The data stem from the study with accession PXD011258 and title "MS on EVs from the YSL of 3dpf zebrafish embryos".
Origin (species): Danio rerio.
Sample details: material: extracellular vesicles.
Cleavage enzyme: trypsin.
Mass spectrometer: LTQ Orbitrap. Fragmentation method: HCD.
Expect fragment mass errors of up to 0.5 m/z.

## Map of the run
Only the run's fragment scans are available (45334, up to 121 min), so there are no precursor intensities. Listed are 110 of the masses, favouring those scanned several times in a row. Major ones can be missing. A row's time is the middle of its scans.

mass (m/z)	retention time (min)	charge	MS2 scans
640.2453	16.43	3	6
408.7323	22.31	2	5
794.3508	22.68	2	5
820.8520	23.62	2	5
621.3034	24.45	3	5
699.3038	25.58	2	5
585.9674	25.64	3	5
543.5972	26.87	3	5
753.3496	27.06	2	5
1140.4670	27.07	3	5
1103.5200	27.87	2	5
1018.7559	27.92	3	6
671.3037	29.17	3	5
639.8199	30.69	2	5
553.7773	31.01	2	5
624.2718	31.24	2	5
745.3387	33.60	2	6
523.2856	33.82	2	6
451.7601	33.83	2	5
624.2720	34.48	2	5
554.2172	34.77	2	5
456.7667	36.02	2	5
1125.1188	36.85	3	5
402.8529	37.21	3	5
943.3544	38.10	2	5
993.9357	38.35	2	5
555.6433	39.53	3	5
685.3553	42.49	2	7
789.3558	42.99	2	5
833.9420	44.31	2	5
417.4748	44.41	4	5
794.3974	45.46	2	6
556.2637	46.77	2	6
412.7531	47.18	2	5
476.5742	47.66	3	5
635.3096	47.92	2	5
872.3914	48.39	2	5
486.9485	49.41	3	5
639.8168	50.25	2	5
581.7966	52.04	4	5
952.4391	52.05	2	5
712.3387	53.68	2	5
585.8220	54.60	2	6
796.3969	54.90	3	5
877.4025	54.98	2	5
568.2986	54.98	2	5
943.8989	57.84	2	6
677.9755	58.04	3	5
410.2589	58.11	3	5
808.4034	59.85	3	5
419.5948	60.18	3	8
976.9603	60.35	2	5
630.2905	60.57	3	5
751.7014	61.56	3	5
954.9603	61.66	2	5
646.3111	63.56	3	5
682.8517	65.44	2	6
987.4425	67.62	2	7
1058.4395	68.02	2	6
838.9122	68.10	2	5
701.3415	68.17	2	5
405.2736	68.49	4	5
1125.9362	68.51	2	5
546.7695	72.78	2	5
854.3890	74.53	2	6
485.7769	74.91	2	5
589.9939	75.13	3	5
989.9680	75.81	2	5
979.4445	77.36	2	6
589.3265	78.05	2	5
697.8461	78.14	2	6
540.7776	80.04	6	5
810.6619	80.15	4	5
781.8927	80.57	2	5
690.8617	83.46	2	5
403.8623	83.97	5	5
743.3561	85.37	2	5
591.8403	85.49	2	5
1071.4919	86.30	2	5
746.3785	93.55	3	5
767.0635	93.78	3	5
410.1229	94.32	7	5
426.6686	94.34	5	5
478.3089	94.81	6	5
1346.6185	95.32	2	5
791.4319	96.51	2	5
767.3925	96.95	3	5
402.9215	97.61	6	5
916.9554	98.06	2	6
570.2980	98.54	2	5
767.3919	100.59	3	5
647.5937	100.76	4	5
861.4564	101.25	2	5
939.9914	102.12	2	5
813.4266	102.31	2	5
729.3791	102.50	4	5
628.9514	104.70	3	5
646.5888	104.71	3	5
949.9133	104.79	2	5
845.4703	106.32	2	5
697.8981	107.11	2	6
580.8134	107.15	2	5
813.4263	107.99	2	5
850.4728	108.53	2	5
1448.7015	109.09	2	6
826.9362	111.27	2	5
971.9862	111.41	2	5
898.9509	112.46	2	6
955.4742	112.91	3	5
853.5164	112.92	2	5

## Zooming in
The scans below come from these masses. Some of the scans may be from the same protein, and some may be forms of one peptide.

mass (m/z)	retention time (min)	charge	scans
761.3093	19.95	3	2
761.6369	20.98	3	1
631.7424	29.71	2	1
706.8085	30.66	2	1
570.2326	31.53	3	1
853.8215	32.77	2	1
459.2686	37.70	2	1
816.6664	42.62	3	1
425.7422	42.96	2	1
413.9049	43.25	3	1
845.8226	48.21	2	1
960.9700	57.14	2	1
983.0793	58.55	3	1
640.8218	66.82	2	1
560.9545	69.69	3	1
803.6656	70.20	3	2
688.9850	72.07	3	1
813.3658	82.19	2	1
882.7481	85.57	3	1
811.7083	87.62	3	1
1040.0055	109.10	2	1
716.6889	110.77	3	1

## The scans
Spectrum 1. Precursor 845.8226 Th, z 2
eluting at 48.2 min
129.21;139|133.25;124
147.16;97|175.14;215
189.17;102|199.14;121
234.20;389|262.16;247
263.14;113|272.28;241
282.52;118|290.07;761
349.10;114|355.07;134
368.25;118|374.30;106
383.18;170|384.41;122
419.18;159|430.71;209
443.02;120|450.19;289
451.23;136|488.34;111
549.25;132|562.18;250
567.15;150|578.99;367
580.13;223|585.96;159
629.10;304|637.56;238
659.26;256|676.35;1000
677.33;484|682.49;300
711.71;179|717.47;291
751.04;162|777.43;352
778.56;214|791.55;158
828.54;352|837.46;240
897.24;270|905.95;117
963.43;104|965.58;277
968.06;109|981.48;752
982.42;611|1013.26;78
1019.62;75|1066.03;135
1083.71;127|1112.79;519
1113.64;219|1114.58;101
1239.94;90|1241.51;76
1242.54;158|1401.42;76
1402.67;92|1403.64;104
What each peak is: 147.16: y(1), 234.20: y(2), 349.10: y(3), 676.35: y(6), 777.43: y(7), 981.48: y(9), 1241.51: y(11), 1401.42: y(12), 290.07: b(2), 450.19: b(3), 129.21: y(1)-H2O, 659.26: y(6)-NH3, 262.16: a(2), 562.18: y(5)-NH3 or b(4)-NH3, 677.33: y(6) 13C, 778.56: y(7) 13C
Ranking:
* C(cam)EC(cam)EMGFTPTEDSK (0.99)
Source protein: Fibrillin-2b isoform X2 (fbn2b, A0AC58IF03)

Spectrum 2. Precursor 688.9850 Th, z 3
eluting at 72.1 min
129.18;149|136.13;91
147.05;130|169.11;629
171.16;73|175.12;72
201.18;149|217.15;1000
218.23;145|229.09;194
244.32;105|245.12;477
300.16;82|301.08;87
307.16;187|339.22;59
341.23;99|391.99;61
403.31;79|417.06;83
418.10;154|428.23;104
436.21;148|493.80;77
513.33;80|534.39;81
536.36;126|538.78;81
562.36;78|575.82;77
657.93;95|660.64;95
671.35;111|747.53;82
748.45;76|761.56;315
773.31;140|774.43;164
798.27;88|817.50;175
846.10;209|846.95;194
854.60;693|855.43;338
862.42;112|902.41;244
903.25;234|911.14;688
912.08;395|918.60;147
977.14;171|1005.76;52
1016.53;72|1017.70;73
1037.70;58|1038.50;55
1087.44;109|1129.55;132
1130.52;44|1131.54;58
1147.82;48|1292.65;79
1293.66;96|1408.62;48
What each peak is: 147.05: y(1), 307.16: y(2), 436.21: y(3), 902.41: y(7), 339.22: y(8) 3+, 1129.55: y(9), 761.56: y(12) 2+, 854.60: y(14) 2+, 911.14: y(15) 2+, 245.12: b(2), 129.18: y(1)-H2O, 418.10: y(3)-H2O, 217.15: a(2), 773.31: b(7) or y(6), 136.13: Y immonium, 1130.52: y(9) 13C
Ranking:
* LMLGENDYNIEHTVEC(cam)K (0.99)
Source protein: Sodium/potassium-transporting ATPase subunit beta (atp1b3b, Q9DGI4)

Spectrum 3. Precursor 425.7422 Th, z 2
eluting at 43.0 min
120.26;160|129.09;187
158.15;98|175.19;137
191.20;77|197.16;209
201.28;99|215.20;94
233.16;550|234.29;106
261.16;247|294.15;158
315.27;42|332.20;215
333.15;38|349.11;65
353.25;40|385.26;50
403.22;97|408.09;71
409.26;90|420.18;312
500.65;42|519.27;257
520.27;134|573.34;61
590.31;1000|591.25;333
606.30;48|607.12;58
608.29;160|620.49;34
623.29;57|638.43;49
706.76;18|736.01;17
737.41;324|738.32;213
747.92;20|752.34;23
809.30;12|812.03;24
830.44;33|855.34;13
What each peak is: 175.19: y(1), 349.11: y(3), 420.18: y(4), 519.27: y(5), 590.31: y(6), 737.41: y(7), 261.16: b(2), 332.20: b(3), 158.15: y(1)-NH3, 573.34: y(6)-NH3, 233.16: a(2), 403.22: y(4)-NH3 or a(4), 120.26: F immonium, 591.25: y(6) 13C
Ranking:
* IFAVASSR (0.99)
Source protein: Collagen alpha-2(VI) chain (col6a2, A0A8M9PVL2)

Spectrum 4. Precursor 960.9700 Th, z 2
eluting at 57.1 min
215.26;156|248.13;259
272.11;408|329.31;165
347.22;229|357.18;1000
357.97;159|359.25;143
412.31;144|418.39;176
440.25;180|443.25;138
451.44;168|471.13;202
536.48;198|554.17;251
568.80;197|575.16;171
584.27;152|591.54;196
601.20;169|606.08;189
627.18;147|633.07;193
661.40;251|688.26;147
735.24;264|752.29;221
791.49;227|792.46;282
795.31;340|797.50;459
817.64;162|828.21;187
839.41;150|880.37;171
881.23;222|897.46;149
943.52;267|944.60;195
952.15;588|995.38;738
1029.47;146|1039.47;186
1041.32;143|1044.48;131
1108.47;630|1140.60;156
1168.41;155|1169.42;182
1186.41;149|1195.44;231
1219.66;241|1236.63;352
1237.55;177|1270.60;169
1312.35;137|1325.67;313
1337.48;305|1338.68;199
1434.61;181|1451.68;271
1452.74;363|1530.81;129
What each peak is: 248.13: y(2), 347.22: y(3), 418.39: y(4), 752.29: y(7), 880.37: y(8), 995.38: y(9), 1108.47: y(10), 1236.63: y(11), 1337.48: y(12), 1451.68: y(13), 357.18: b(3), 584.27: b(5), 1169.42: b(10), 735.24: y(7)-NH3, 1434.61: y(13)-NH3, 795.31: b(7)-H2O, 952.15: parent-H2O 2+, 1237.55: y(11) 13C, 1338.68: y(12) 13C
Ranking:
* LDQINTQLDQC(cam)SSAVTK (0.99)
Source protein: Structural maintenance of chromosomes protein (smc4, E7FGC2)

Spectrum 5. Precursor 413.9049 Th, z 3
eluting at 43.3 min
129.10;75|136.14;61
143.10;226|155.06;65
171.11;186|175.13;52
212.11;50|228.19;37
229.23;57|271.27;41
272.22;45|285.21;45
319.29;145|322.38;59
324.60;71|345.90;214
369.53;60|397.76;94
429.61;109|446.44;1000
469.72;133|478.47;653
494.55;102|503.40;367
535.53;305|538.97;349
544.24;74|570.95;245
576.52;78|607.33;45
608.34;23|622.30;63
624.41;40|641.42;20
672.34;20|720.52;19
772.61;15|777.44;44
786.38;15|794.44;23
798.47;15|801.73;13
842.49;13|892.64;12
What each peak is: 175.13: y(1), 272.22: y(2), 271.27: y(4) 2+, 429.61: y(7) 2+, 478.47: y(8) 2+, 319.29: y(8) 3+, 535.53: y(9) 2+, 570.95: y(10) 2+, 171.11: b(2), 285.21: b(3), 794.44: b(8)-H2O, 397.76: b(8)-H2O 2+, 143.10: a(2) or b(3) 2+, 469.72: y(8)-NH3 2+ or y(8)-H2O 2+
Ranking:
* VANPGLM(ox)IRPR (0.95)
Source protein: Sodium/potassium-transporting ATPase subunit beta (atp1b3b, Q9DGI4)

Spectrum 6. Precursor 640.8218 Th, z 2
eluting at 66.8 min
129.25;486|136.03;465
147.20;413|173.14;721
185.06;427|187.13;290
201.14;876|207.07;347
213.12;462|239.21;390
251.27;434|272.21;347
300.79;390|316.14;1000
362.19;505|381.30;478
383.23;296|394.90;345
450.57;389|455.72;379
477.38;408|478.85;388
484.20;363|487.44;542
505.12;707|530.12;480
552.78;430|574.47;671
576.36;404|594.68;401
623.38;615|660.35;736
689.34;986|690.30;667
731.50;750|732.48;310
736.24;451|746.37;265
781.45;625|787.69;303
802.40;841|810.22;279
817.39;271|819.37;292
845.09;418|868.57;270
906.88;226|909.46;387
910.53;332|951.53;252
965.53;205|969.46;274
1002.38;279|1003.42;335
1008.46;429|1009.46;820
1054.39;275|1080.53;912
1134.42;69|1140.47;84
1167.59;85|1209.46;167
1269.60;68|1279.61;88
What each peak is: 147.20: y(1), 362.19: y(3), 574.47: y(5), 689.34: y(6), 802.40: y(7), 965.53: y(8), 1080.53: y(9), 1209.46: y(10), 201.14: b(2), 316.14: b(3), 1134.42: b(10), 173.14: a(2), 136.03: Y immonium
Ranking:
* AEDYIDIVQSK (0.99)
Source protein: procollagen-lysine 5-dioxygenase (plod3, A3KNH4)

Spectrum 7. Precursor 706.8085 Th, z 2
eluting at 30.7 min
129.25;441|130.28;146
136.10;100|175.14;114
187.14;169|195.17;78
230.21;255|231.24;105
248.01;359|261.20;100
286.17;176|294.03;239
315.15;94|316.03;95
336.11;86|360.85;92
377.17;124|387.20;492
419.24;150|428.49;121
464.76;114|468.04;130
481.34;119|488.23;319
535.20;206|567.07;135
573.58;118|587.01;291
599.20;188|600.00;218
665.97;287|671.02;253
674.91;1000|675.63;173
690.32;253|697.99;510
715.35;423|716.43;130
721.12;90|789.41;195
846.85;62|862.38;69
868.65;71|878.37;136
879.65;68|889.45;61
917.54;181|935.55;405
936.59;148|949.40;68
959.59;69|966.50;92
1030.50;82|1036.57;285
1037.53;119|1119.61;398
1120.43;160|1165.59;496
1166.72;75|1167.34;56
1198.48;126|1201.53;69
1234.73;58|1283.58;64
What each peak is: 175.14: y(1), 387.20: y(3), 488.23: y(4), 715.35: y(6), 878.37: y(7), 935.55: y(8), 1036.57: y(9), 1165.59: y(10), 248.01: b(2), 377.17: b(3), 535.20: b(5), 697.99: parent-H2O 2+, 136.10: Y immonium, 716.43: y(6) 13C, 936.59: y(8) 13C, 1037.53: y(9) 13C, 1166.72: y(10) 13C
Ranking:
* SC(cam)ETGYQVTPDR (0.99)
Source protein: Fibrillin-2b isoform X2 (fbn2b, A0AC58IF03)

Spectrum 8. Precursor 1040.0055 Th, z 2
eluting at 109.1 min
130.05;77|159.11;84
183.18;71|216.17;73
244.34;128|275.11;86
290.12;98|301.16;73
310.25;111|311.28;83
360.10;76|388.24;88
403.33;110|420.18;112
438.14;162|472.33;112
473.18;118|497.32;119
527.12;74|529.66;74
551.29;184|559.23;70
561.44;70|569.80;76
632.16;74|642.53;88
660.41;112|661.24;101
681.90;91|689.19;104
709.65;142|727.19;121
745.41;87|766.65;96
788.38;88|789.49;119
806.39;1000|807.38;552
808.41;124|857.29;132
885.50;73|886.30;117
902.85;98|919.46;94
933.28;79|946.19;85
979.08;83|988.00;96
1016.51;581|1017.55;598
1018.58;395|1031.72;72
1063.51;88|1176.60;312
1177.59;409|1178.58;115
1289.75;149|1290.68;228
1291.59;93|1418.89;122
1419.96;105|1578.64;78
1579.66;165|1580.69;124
What each peak is: 310.25: y(2), 438.14: y(3), 551.29: y(4), 806.39: y(7), 919.46: y(8), 1016.51: y(9), 1176.60: y(10), 1289.75: y(11), 1418.89: y(12), 1578.64: y(13), 244.34: b(2), 301.16: b(3), 388.24: b(4), 1063.51: b(9), 130.05: y(1)-NH3, 420.18: y(3)-H2O, 788.38: y(7)-H2O, 789.49: y(7)-NH3, 885.50: b(8)-H2O, 216.17: a(2), 360.10: a(4), 473.18: a(5), 159.11: W immonium, 807.38: y(7) 13C, 1419.96: y(12) 13C
Ranking:
* GWGSLC(cam)ELC(cam)PLPGTIQYK (0.99)
Source protein: Fibrillin-2b isoform X2 (fbn2b, A0AC58IF03)

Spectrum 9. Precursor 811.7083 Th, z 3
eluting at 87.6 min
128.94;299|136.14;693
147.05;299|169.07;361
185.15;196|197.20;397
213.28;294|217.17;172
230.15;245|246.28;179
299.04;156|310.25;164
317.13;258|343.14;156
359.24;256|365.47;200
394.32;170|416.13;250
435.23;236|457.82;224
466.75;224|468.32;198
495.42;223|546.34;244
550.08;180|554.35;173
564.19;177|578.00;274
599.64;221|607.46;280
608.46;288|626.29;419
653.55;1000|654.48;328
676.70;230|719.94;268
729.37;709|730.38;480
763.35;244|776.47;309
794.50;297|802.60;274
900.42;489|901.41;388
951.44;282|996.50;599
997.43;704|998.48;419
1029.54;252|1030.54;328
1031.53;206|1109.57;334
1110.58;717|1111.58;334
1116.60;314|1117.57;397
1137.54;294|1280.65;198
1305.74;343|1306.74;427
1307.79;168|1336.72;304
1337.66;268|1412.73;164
What each peak is: 147.05: y(1), 246.28: y(2), 359.24: y(3), 729.37: y(6), 900.42: y(8), 1029.54: y(9), 1116.60: y(10), 1336.72: y(12), 217.17: b(4) 2+, 578.00: b(11) 2+, 317.13: b(6) 2+ or y(5) 2+, 136.14: Y immonium, 1337.66: y(12) 13C
Ranking:
* QC(cam)SGLSDTTFGYSEGNPC(cam)IIVK (0.99)
Source protein: Sodium/potassium-transporting ATPase subunit beta (atp1b3b, Q9DGI4)

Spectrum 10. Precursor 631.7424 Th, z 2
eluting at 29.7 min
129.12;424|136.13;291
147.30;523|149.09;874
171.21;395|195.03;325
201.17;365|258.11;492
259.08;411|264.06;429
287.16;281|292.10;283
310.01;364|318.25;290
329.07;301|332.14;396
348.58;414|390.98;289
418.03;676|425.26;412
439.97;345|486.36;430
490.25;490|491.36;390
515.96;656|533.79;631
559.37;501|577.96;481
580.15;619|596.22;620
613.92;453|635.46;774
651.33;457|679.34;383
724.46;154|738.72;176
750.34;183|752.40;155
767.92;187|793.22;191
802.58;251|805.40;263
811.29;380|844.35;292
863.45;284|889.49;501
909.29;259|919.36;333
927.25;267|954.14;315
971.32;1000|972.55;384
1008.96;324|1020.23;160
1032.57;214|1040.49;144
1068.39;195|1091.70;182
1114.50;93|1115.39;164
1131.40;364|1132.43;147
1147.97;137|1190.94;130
What each peak is: 147.30: y(1), 580.15: y(5), 651.33: y(6), 811.29: y(7), 971.32: y(8), 486.36: y(8) 2+, 1131.40: y(9), 292.10: b(2), 129.12: y(1)-H2O, 1114.50: y(9)-NH3, 264.06: a(2), 136.13: Y immonium, 1132.43: y(9) 13C
Ranking:
* MC(cam)C(cam)C(cam)AYNVGK (0.99)
Source protein: Fibrillin-2b isoform X2 (fbn2b, A0AC58IF03)

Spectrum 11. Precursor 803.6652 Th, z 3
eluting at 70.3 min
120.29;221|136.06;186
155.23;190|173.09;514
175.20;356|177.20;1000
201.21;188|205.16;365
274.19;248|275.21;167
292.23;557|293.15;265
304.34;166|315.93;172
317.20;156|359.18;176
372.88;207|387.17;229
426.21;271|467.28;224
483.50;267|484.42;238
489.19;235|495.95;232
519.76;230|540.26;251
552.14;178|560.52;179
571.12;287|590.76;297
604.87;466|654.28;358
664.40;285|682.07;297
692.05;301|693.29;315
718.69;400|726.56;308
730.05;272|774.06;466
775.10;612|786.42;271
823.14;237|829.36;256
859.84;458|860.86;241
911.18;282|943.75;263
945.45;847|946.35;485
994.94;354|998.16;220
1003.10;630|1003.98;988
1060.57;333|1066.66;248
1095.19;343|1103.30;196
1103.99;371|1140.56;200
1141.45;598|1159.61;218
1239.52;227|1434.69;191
What each peak is: 175.20: y(1), 426.21: y(3), 483.50: y(4), 540.26: y(5), 829.36: y(7), 774.06: y(13) 2+, 945.45: y(17) 2+, 1003.10: y(18) 2+, 1103.30: y(20) 2+, 205.16: b(2), 292.23: b(3), 1140.56: y(10)-H2O, 274.19: b(3)-H2O, 387.17: b(4)-H2O, 177.20: a(2), 664.40: a(7), 120.29: F immonium
Ranking:
* GFSLDATGLNC(cam)DDVDEC(cam)GGNHR (0.99)
Source protein: Fibrillin-2b isoform X2 (fbn2b, A0AC58IF03)

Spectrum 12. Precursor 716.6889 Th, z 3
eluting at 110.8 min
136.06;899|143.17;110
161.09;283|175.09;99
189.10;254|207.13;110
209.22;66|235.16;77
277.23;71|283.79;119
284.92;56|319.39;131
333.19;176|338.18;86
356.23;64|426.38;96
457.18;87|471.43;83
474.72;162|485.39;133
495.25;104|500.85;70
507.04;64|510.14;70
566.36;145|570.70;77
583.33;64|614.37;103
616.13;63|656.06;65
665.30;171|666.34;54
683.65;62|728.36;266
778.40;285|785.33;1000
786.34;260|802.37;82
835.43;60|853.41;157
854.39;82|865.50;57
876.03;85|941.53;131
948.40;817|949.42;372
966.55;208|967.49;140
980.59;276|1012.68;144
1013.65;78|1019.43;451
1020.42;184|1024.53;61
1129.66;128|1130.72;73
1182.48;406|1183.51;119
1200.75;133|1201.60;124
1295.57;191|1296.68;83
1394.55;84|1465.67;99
What each peak is: 175.09: y(1), 338.18: y(2), 614.37: y(4), 728.36: y(5), 785.33: y(6), 948.40: y(7), 1019.43: y(8), 510.14: y(8) 2+, 1182.48: y(9), 1295.57: y(10), 1394.55: y(11), 1465.67: y(12), 802.37: y(13) 2+, 980.59: y(16) 2+, 189.10: b(2), 853.41: b(8), 966.55: b(9), 1129.66: b(10), 1200.75: b(11), 665.30: b(6)-H2O, 835.43: b(8)-H2O, 161.09: a(2), 474.72: y(7) 2+ or b(9)-H2O 2+, 136.06: Y immonium, 666.34: b(6)-H2O 13C, 786.34: y(6) 13C, 854.39: b(8) 13C, 949.42: y(7) 13C, 967.49: b(9) 13C, 1020.42: y(8) 13C, 1130.72: b(10) 13C, 1183.51: y(9) 13C, 1201.60: b(11) 13C, 1296.68: y(10) 13C
Ranking:
* TSPIFHAVLYAYGNEFYR (0.99)
Source protein: RPE-retinal G protein-coupled receptor (rgrb, Q6DH22)

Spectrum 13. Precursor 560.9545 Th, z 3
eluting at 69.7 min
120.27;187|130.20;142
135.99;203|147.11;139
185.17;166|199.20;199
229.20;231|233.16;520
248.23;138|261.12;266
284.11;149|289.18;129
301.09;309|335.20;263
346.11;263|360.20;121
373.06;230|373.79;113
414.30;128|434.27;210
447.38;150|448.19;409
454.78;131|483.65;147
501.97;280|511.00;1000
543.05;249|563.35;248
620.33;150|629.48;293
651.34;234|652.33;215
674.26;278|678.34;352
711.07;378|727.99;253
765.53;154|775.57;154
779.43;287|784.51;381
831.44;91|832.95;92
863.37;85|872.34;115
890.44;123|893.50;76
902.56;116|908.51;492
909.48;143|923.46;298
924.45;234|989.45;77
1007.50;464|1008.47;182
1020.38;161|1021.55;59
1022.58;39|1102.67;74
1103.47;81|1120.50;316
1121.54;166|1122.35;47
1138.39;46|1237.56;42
What each peak is: 147.11: y(1), 248.23: y(2), 335.20: y(3), 434.27: y(4), 563.35: y(5), 678.34: y(6), 779.43: y(7), 908.51: y(8), 454.78: y(8) 2+, 1007.50: y(9), 1120.50: y(10), 629.48: y(11) 2+, 711.07: y(12) 2+, 784.51: y(13) 2+, 261.12: b(2), 902.56: b(7), 890.44: y(8)-H2O, 989.45: y(9)-H2O, 1102.67: y(10)-H2O, 620.33: y(11)-H2O 2+, 775.57: y(13)-H2O 2+, 233.16: a(2), 674.26: b(5) or b(11) 2+, 135.99: Y immonium, 909.48: y(8) 13C, 1008.47: y(9) 13C, 1121.54: y(10) 13C
Ranking:
* LFYHIVETDEVSTK (0.99)
Source protein: Structural maintenance of chromosomes protein (smc3, Q803N2)

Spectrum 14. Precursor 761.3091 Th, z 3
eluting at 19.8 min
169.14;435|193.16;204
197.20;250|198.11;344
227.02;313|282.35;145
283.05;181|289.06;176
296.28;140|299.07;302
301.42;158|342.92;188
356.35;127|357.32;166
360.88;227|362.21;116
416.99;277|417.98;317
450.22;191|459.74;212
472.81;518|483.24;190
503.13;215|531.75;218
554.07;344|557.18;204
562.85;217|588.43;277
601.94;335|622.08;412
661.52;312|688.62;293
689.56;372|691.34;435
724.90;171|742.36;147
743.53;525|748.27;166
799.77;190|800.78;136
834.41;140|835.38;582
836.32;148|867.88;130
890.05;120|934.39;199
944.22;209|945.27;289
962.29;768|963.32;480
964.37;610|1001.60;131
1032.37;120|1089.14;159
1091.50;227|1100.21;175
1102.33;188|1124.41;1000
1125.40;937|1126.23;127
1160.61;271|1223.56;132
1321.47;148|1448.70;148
What each peak is: 289.06: y(3), 691.34: y(6), 748.27: y(7), 835.38: y(8), 964.37: y(9), 1124.41: y(10), 562.85: y(10) 2+, 1223.56: y(11), 1448.70: y(13), 724.90: y(13) 2+, 601.94: y(16) 3+, 742.36: y(20) 3+, 834.41: b(8), 962.29: b(9), 945.27: b(9)-NH3, 934.39: a(9), 417.98: b(8) 2+ or y(8) 2+, 836.32: y(8) 13C, 963.32: b(9) 13C
Ranking:
* GYTGTHC(cam)GQPVC(cam)ESGC(cam)QNGGR (0.99)
Source protein: Fibrillin-2b isoform X2 (fbn2b, A0AC58IF03)

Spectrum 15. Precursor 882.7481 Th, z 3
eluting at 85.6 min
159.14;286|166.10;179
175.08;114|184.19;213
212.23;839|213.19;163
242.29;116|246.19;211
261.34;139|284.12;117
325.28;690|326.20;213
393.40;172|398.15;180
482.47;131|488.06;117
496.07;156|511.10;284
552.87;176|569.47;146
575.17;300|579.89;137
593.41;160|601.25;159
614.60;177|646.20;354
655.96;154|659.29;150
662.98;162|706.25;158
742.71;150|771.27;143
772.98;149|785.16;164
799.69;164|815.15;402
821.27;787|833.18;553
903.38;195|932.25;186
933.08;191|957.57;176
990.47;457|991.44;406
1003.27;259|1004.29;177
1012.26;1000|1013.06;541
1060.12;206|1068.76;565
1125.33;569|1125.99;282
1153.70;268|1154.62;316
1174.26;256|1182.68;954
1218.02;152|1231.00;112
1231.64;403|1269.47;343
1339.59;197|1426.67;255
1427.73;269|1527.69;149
What each peak is: 175.08: y(1), 246.19: y(2), 488.06: y(4), 575.17: y(5), 646.20: y(6), 903.38: y(8), 990.47: y(9), 1153.70: y(10), 1339.59: y(11), 1426.67: y(12), 1527.69: y(13), 833.18: y(14) 2+, 932.25: y(16) 2+, 1012.26: y(17) 2+, 1068.76: y(18) 2+, 1125.33: y(19) 2+, 1231.00: y(21) 2+, 284.12: b(3), 398.15: b(4), 511.10: b(5), 159.14: W immonium, 1427.73: y(12) 13C
Ranking:
* DAPNLIC(cam)TPHTSWYSEQASIEAR (0.99)
Source protein: C-terminal-binding protein 1 isoform X1 (ctbp1l, A0A8M2BKF1)

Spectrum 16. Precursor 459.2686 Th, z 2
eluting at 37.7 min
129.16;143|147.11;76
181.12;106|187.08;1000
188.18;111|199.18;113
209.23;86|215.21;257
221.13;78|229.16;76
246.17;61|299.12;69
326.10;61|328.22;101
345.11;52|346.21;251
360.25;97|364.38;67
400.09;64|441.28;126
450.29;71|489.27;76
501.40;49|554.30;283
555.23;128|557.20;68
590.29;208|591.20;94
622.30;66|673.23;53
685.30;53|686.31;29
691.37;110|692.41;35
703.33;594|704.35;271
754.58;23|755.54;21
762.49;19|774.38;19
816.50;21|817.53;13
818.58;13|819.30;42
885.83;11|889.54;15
What each peak is: 147.11: y(1), 246.17: y(2), 360.25: y(3), 489.27: y(4), 590.29: y(5), 703.33: y(6), 816.50: y(7), 215.21: b(2), 328.22: b(3), 129.16: y(1)-H2O, 229.16: y(2)-NH3, 685.30: y(6)-H2O, 187.08: a(2), 450.29: parent-H2O 2+, 591.20: y(5) 13C, 704.35: y(6) 13C, 817.53: y(7) 13C
Ranking:
* TIITENVK (0.99)
Source protein: Importin-9 (ipo9, Q6PCR2)

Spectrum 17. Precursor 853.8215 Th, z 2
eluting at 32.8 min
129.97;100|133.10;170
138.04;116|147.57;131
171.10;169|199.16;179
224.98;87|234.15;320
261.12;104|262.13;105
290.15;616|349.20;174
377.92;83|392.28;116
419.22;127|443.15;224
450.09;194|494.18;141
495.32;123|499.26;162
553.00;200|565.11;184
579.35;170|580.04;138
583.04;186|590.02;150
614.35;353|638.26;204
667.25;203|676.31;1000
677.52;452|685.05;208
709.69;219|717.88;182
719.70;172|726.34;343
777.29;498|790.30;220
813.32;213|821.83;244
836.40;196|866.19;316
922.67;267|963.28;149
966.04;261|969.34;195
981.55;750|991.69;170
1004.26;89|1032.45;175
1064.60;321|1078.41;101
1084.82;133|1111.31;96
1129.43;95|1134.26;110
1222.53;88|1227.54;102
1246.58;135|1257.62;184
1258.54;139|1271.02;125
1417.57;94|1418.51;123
Compared with scan 1, the neutral mass is about 16.00 Da heavier. Shared peaks include that scan's b(2), b(3), y(2), y(3), y(6), y(7) and y(9). Moved by the same mass: that scan's y(11) to 1257.62, y(12) to 1417.57.
What each peak is: 234.15: y(2), 349.20: y(3), 579.35: y(5), 676.31: y(6), 777.29: y(7), 981.55: y(9), 1257.62: y(11), 1417.57: y(12), 290.15: b(2), 450.09: b(3), 726.34: b(5), 133.10: a(1), 262.13: a(2), 1258.54: y(11) 13C
Ranking:
* C(cam)EC(cam)EM(ox)GFTPTEDSK (0.99)
Source protein: Fibrillin-2b isoform X2 (fbn2b, A0AC58IF03)

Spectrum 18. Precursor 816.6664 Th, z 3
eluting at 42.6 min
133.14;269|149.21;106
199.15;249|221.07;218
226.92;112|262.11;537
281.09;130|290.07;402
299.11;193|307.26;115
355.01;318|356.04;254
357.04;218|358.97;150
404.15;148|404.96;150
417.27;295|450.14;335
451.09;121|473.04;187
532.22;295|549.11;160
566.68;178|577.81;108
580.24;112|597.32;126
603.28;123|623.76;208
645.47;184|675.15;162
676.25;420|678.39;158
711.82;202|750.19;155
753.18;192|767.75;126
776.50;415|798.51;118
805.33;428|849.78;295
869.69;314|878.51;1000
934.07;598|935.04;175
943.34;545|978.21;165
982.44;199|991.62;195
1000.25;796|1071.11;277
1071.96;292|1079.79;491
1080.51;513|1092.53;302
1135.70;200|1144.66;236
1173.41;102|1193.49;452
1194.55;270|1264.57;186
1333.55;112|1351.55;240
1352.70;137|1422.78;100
What each peak is: 417.27: y(3), 532.22: y(4), 645.47: y(5), 805.33: y(6), 1092.53: y(9), 1193.49: y(10), 597.32: y(10) 2+, 1264.57: y(11), 1351.55: y(12), 676.25: y(12) 2+, 1422.78: y(13), 711.82: y(13) 2+, 776.50: y(14) 2+, 849.78: y(15) 2+, 878.51: y(16) 2+, 943.34: y(17) 2+, 1000.25: y(18) 2+, 1079.79: y(19) 2+, 1144.66: y(20) 2+, 290.07: b(2), 450.14: b(3), 750.19: b(6), 623.76: y(11)-H2O 2+, 1333.55: y(12)-H2O, 934.07: y(17)-H2O 2+, 1071.11: y(19)-H2O 2+, 675.15: b(5)-H2O, 262.11: a(2), 451.09: b(3) 13C, 1194.55: y(10) 13C, 1352.70: y(12) 13C
Ranking:
* C(cam)EC(cam)NEGFEASATGTEC(cam)IDNRK (0.99)
Source protein: Fibrillin-2b isoform X2 (fbn2b, A0AC58IF03)

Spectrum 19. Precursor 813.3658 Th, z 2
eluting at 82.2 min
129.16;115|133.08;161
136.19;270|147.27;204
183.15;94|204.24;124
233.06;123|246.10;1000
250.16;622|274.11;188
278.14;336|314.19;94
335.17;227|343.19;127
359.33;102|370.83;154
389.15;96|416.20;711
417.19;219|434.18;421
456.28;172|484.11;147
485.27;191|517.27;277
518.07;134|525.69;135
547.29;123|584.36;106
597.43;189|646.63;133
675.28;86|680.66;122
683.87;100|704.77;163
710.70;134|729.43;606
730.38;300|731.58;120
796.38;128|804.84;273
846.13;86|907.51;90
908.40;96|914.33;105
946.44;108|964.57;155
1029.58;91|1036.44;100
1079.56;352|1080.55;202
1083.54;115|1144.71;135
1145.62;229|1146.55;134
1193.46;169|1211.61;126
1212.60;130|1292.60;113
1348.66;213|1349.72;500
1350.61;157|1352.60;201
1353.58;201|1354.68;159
What each peak is: 204.24: y(2), 416.20: y(4), 517.27: y(5), 907.51: y(8), 964.57: y(9), 1079.56: y(10), 1352.60: y(12), 274.11: b(2), 434.18: b(3), 547.29: b(4), 129.16: y(1)-H2O, 946.44: y(9)-H2O, 1193.46: b(10)-NH3, 133.08: a(1), 246.10: a(2), 136.19: Y immonium, 417.19: y(4) 13C, 1080.55: y(10) 13C, 1353.58: y(12) 13C
Ranking:
* C(cam)LC(cam)LDGYNLTPDGK (0.99)
Source protein: Fibrillin-2b isoform X2 (fbn2b, A0AC58IF03)

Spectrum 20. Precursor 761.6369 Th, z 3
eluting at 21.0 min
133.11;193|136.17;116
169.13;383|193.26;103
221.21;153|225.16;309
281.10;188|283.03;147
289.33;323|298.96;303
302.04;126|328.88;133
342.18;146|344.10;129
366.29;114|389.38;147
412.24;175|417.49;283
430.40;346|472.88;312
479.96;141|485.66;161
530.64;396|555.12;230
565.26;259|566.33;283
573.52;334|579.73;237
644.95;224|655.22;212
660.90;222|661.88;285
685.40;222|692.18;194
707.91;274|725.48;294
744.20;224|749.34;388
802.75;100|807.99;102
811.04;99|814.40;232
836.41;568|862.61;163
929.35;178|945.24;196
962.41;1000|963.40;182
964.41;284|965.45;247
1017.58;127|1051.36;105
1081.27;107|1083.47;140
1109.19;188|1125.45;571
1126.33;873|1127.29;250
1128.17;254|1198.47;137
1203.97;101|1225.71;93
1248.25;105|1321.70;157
What each peak is: 289.33: y(3), 692.18: y(6), 749.34: y(7), 836.41: y(8), 965.45: y(9), 1125.45: y(10), 1321.70: y(12), 725.48: y(13) 2+, 221.21: b(2), 389.38: b(7) 2+, 962.41: b(9), 530.64: b(10) 2+, 579.73: b(11) 2+, 1017.58: b(19)-H2O 2+, 136.17: Y immonium, 963.40: b(9) 13C
Ranking:
* GYTGTHC(cam)GQPVC(cam)ESGC(cam)QN(deam)GGR (0.95)
Source protein: Fibrillin-2b isoform X2 (fbn2b, A0AC58IF03)

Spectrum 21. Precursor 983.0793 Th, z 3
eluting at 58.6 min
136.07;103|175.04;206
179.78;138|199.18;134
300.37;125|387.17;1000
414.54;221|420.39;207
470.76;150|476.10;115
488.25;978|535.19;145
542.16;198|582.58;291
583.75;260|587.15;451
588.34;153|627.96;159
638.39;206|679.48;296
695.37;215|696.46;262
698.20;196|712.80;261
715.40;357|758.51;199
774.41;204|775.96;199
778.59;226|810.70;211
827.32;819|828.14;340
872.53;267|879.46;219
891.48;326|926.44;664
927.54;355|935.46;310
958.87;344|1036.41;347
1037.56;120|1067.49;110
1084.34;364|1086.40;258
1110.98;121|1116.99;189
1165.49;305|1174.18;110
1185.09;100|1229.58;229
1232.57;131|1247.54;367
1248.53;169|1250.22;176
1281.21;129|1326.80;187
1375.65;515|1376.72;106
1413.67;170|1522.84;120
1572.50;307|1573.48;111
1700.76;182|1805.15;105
Against scan 7, this peptide measures about 1534.61 Da heavier. Recurring here: scan 7's y(1), y(3), y(4), y(6), y(8), y(9) and y(10).
What each peak is: 175.04: y(1), 387.17: y(3), 488.25: y(4), 587.15: y(5), 715.40: y(6), 935.46: y(8), 1036.41: y(9), 1165.49: y(10), 1572.50: y(13), 1700.76: y(14), 696.46: b(6), 827.32: b(7), 414.54: b(7) 2+, 926.44: b(8), 1084.34: b(10), 1247.54: b(11), 1375.65: b(12), 1116.99: b(19) 2+, 1281.21: b(22) 2+, 1067.49: b(10)-NH3, 1229.58: b(11)-H2O, 679.48: b(12)-H2O 2+, 136.07: Y immonium, 588.34: y(5) 13C, 828.14: b(7) 13C, 927.54: b(8) 13C, 1037.56: y(9) 13C, 1248.53: b(11) 13C, 1376.72: b(12) 13C, 1573.48: y(13) 13C
Ranking:
* HGQC(cam)VNMVGTYQC(cam)SC(cam)ETGYQVTPDR (0.99)
Source protein: Fibrillin-2b isoform X2 (fbn2b, A0AC58IF03)

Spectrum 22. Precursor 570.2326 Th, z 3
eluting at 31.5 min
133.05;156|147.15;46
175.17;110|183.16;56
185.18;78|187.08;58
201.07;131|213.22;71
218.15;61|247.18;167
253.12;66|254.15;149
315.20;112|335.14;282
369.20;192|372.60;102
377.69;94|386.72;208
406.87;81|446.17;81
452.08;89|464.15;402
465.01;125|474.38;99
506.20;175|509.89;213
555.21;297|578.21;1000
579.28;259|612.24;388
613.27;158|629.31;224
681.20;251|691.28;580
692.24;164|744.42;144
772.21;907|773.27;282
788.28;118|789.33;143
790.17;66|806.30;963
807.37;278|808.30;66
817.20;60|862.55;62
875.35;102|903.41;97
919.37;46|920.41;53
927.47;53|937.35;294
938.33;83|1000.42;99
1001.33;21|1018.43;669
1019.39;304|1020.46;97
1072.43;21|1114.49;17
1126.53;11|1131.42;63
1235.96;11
What each peak is: 175.17: y(1), 335.14: y(2), 464.15: y(3), 578.21: y(4), 691.28: y(5), 806.30: y(6), 937.35: y(7), 254.15: b(2), 369.20: b(3), 185.18: b(3) 2+, 555.21: b(5), 612.24: b(6), 772.21: b(7), 386.72: b(7) 2+, 903.41: b(8), 452.08: b(8) 2+, 1018.43: b(9), 509.89: b(9) 2+, 1131.42: b(10), 446.17: y(3)-H2O, 788.28: y(6)-H2O, 789.33: y(6)-NH3, 919.37: y(7)-H2O, 920.41: y(7)-NH3, 377.69: b(7)-H2O 2+, 1114.49: b(10)-NH3, 465.01: y(3) 13C, 579.28: y(4) 13C, 613.27: b(6) 13C, 692.24: y(5) 13C, 773.27: b(7) 13C, 790.17: y(6)-NH3 13C, 807.37: y(6) 13C, 938.33: y(7) 13C, 1019.39: b(9) 13C
Ranking:
* RPDGEGC(cam)MDLNEC(cam)R (0.99)
Source protein: Fibrillin-2b isoform X2 (fbn2b, A0AC58IF03)

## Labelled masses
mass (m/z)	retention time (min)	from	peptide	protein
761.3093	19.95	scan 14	GYTGTHC(cam)GQPVC(cam)ESGC(cam)QNGGR	fbn2b
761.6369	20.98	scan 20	GYTGTHC(cam)GQPVC(cam)ESGC(cam)QN(deam)GGR	fbn2b
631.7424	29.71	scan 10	MC(cam)C(cam)C(cam)AYNVGK	fbn2b
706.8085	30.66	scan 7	SC(cam)ETGYQVTPDR	fbn2b
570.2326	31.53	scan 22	RPDGEGC(cam)MDLNEC(cam)R	fbn2b
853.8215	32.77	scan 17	C(cam)EC(cam)EM(ox)GFTPTEDSK	fbn2b
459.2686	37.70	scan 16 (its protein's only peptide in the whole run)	TIITENVK	ipo9 (rests on one peptide)
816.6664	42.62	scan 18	C(cam)EC(cam)NEGFEASATGTEC(cam)IDNRK	fbn2b
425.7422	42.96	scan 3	IFAVASSR	col6a2
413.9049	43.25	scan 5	VANPGLM(ox)IRPR	atp1b3b
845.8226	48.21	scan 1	C(cam)EC(cam)EMGFTPTEDSK	fbn2b
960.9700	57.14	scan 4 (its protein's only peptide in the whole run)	LDQINTQLDQC(cam)SSAVTK	smc4 (rests on one peptide)
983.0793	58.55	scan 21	HGQC(cam)VNMVGTYQC(cam)SC(cam)ETGYQVTPDR	fbn2b
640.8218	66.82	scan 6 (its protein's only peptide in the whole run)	AEDYIDIVQSK	plod3 (rests on one peptide)
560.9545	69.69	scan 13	LFYHIVETDEVSTK	smc3
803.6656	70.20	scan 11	GFSLDATGLNC(cam)DDVDEC(cam)GGNHR	fbn2b
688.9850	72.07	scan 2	LMLGENDYNIEHTVEC(cam)K	atp1b3b
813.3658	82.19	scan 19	C(cam)LC(cam)LDGYNLTPDGK	fbn2b
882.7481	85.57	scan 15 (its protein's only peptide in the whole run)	DAPNLIC(cam)TPHTSWYSEQASIEAR	ctbp1l (rests on one peptide)
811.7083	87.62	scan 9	QC(cam)SGLSDTTFGYSEGNPC(cam)IIVK	atp1b3b
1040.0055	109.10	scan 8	GWGSLC(cam)ELC(cam)PLPGTIQYK	fbn2b
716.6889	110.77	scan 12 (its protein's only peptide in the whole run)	TSPIFHAVLYAYGNEFYR	rgrb (rests on one peptide)

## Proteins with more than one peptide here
- Scans 1, 7, 8, 10, 11, 14, 17, 18, 19, 20, 21 and 22: 10 peptides of Fibrillin-2b isoform X2 (fbn2b, A0AC58IF03). These scans cover residues 138-158, 1173-1197, 1434-1447, 1720-1729, 1959-1972, 2290-2303, 2323-2343, 2377-2394 and 2562-2583 of its 2868 residues.
- Scans 2, 5 and 9: 3 peptides of Sodium/potassium-transporting ATPase subunit beta (atp1b3b, Q9DGI4). These scans cover residues 75-85, 150-171 and 232-248 of its 275 residues.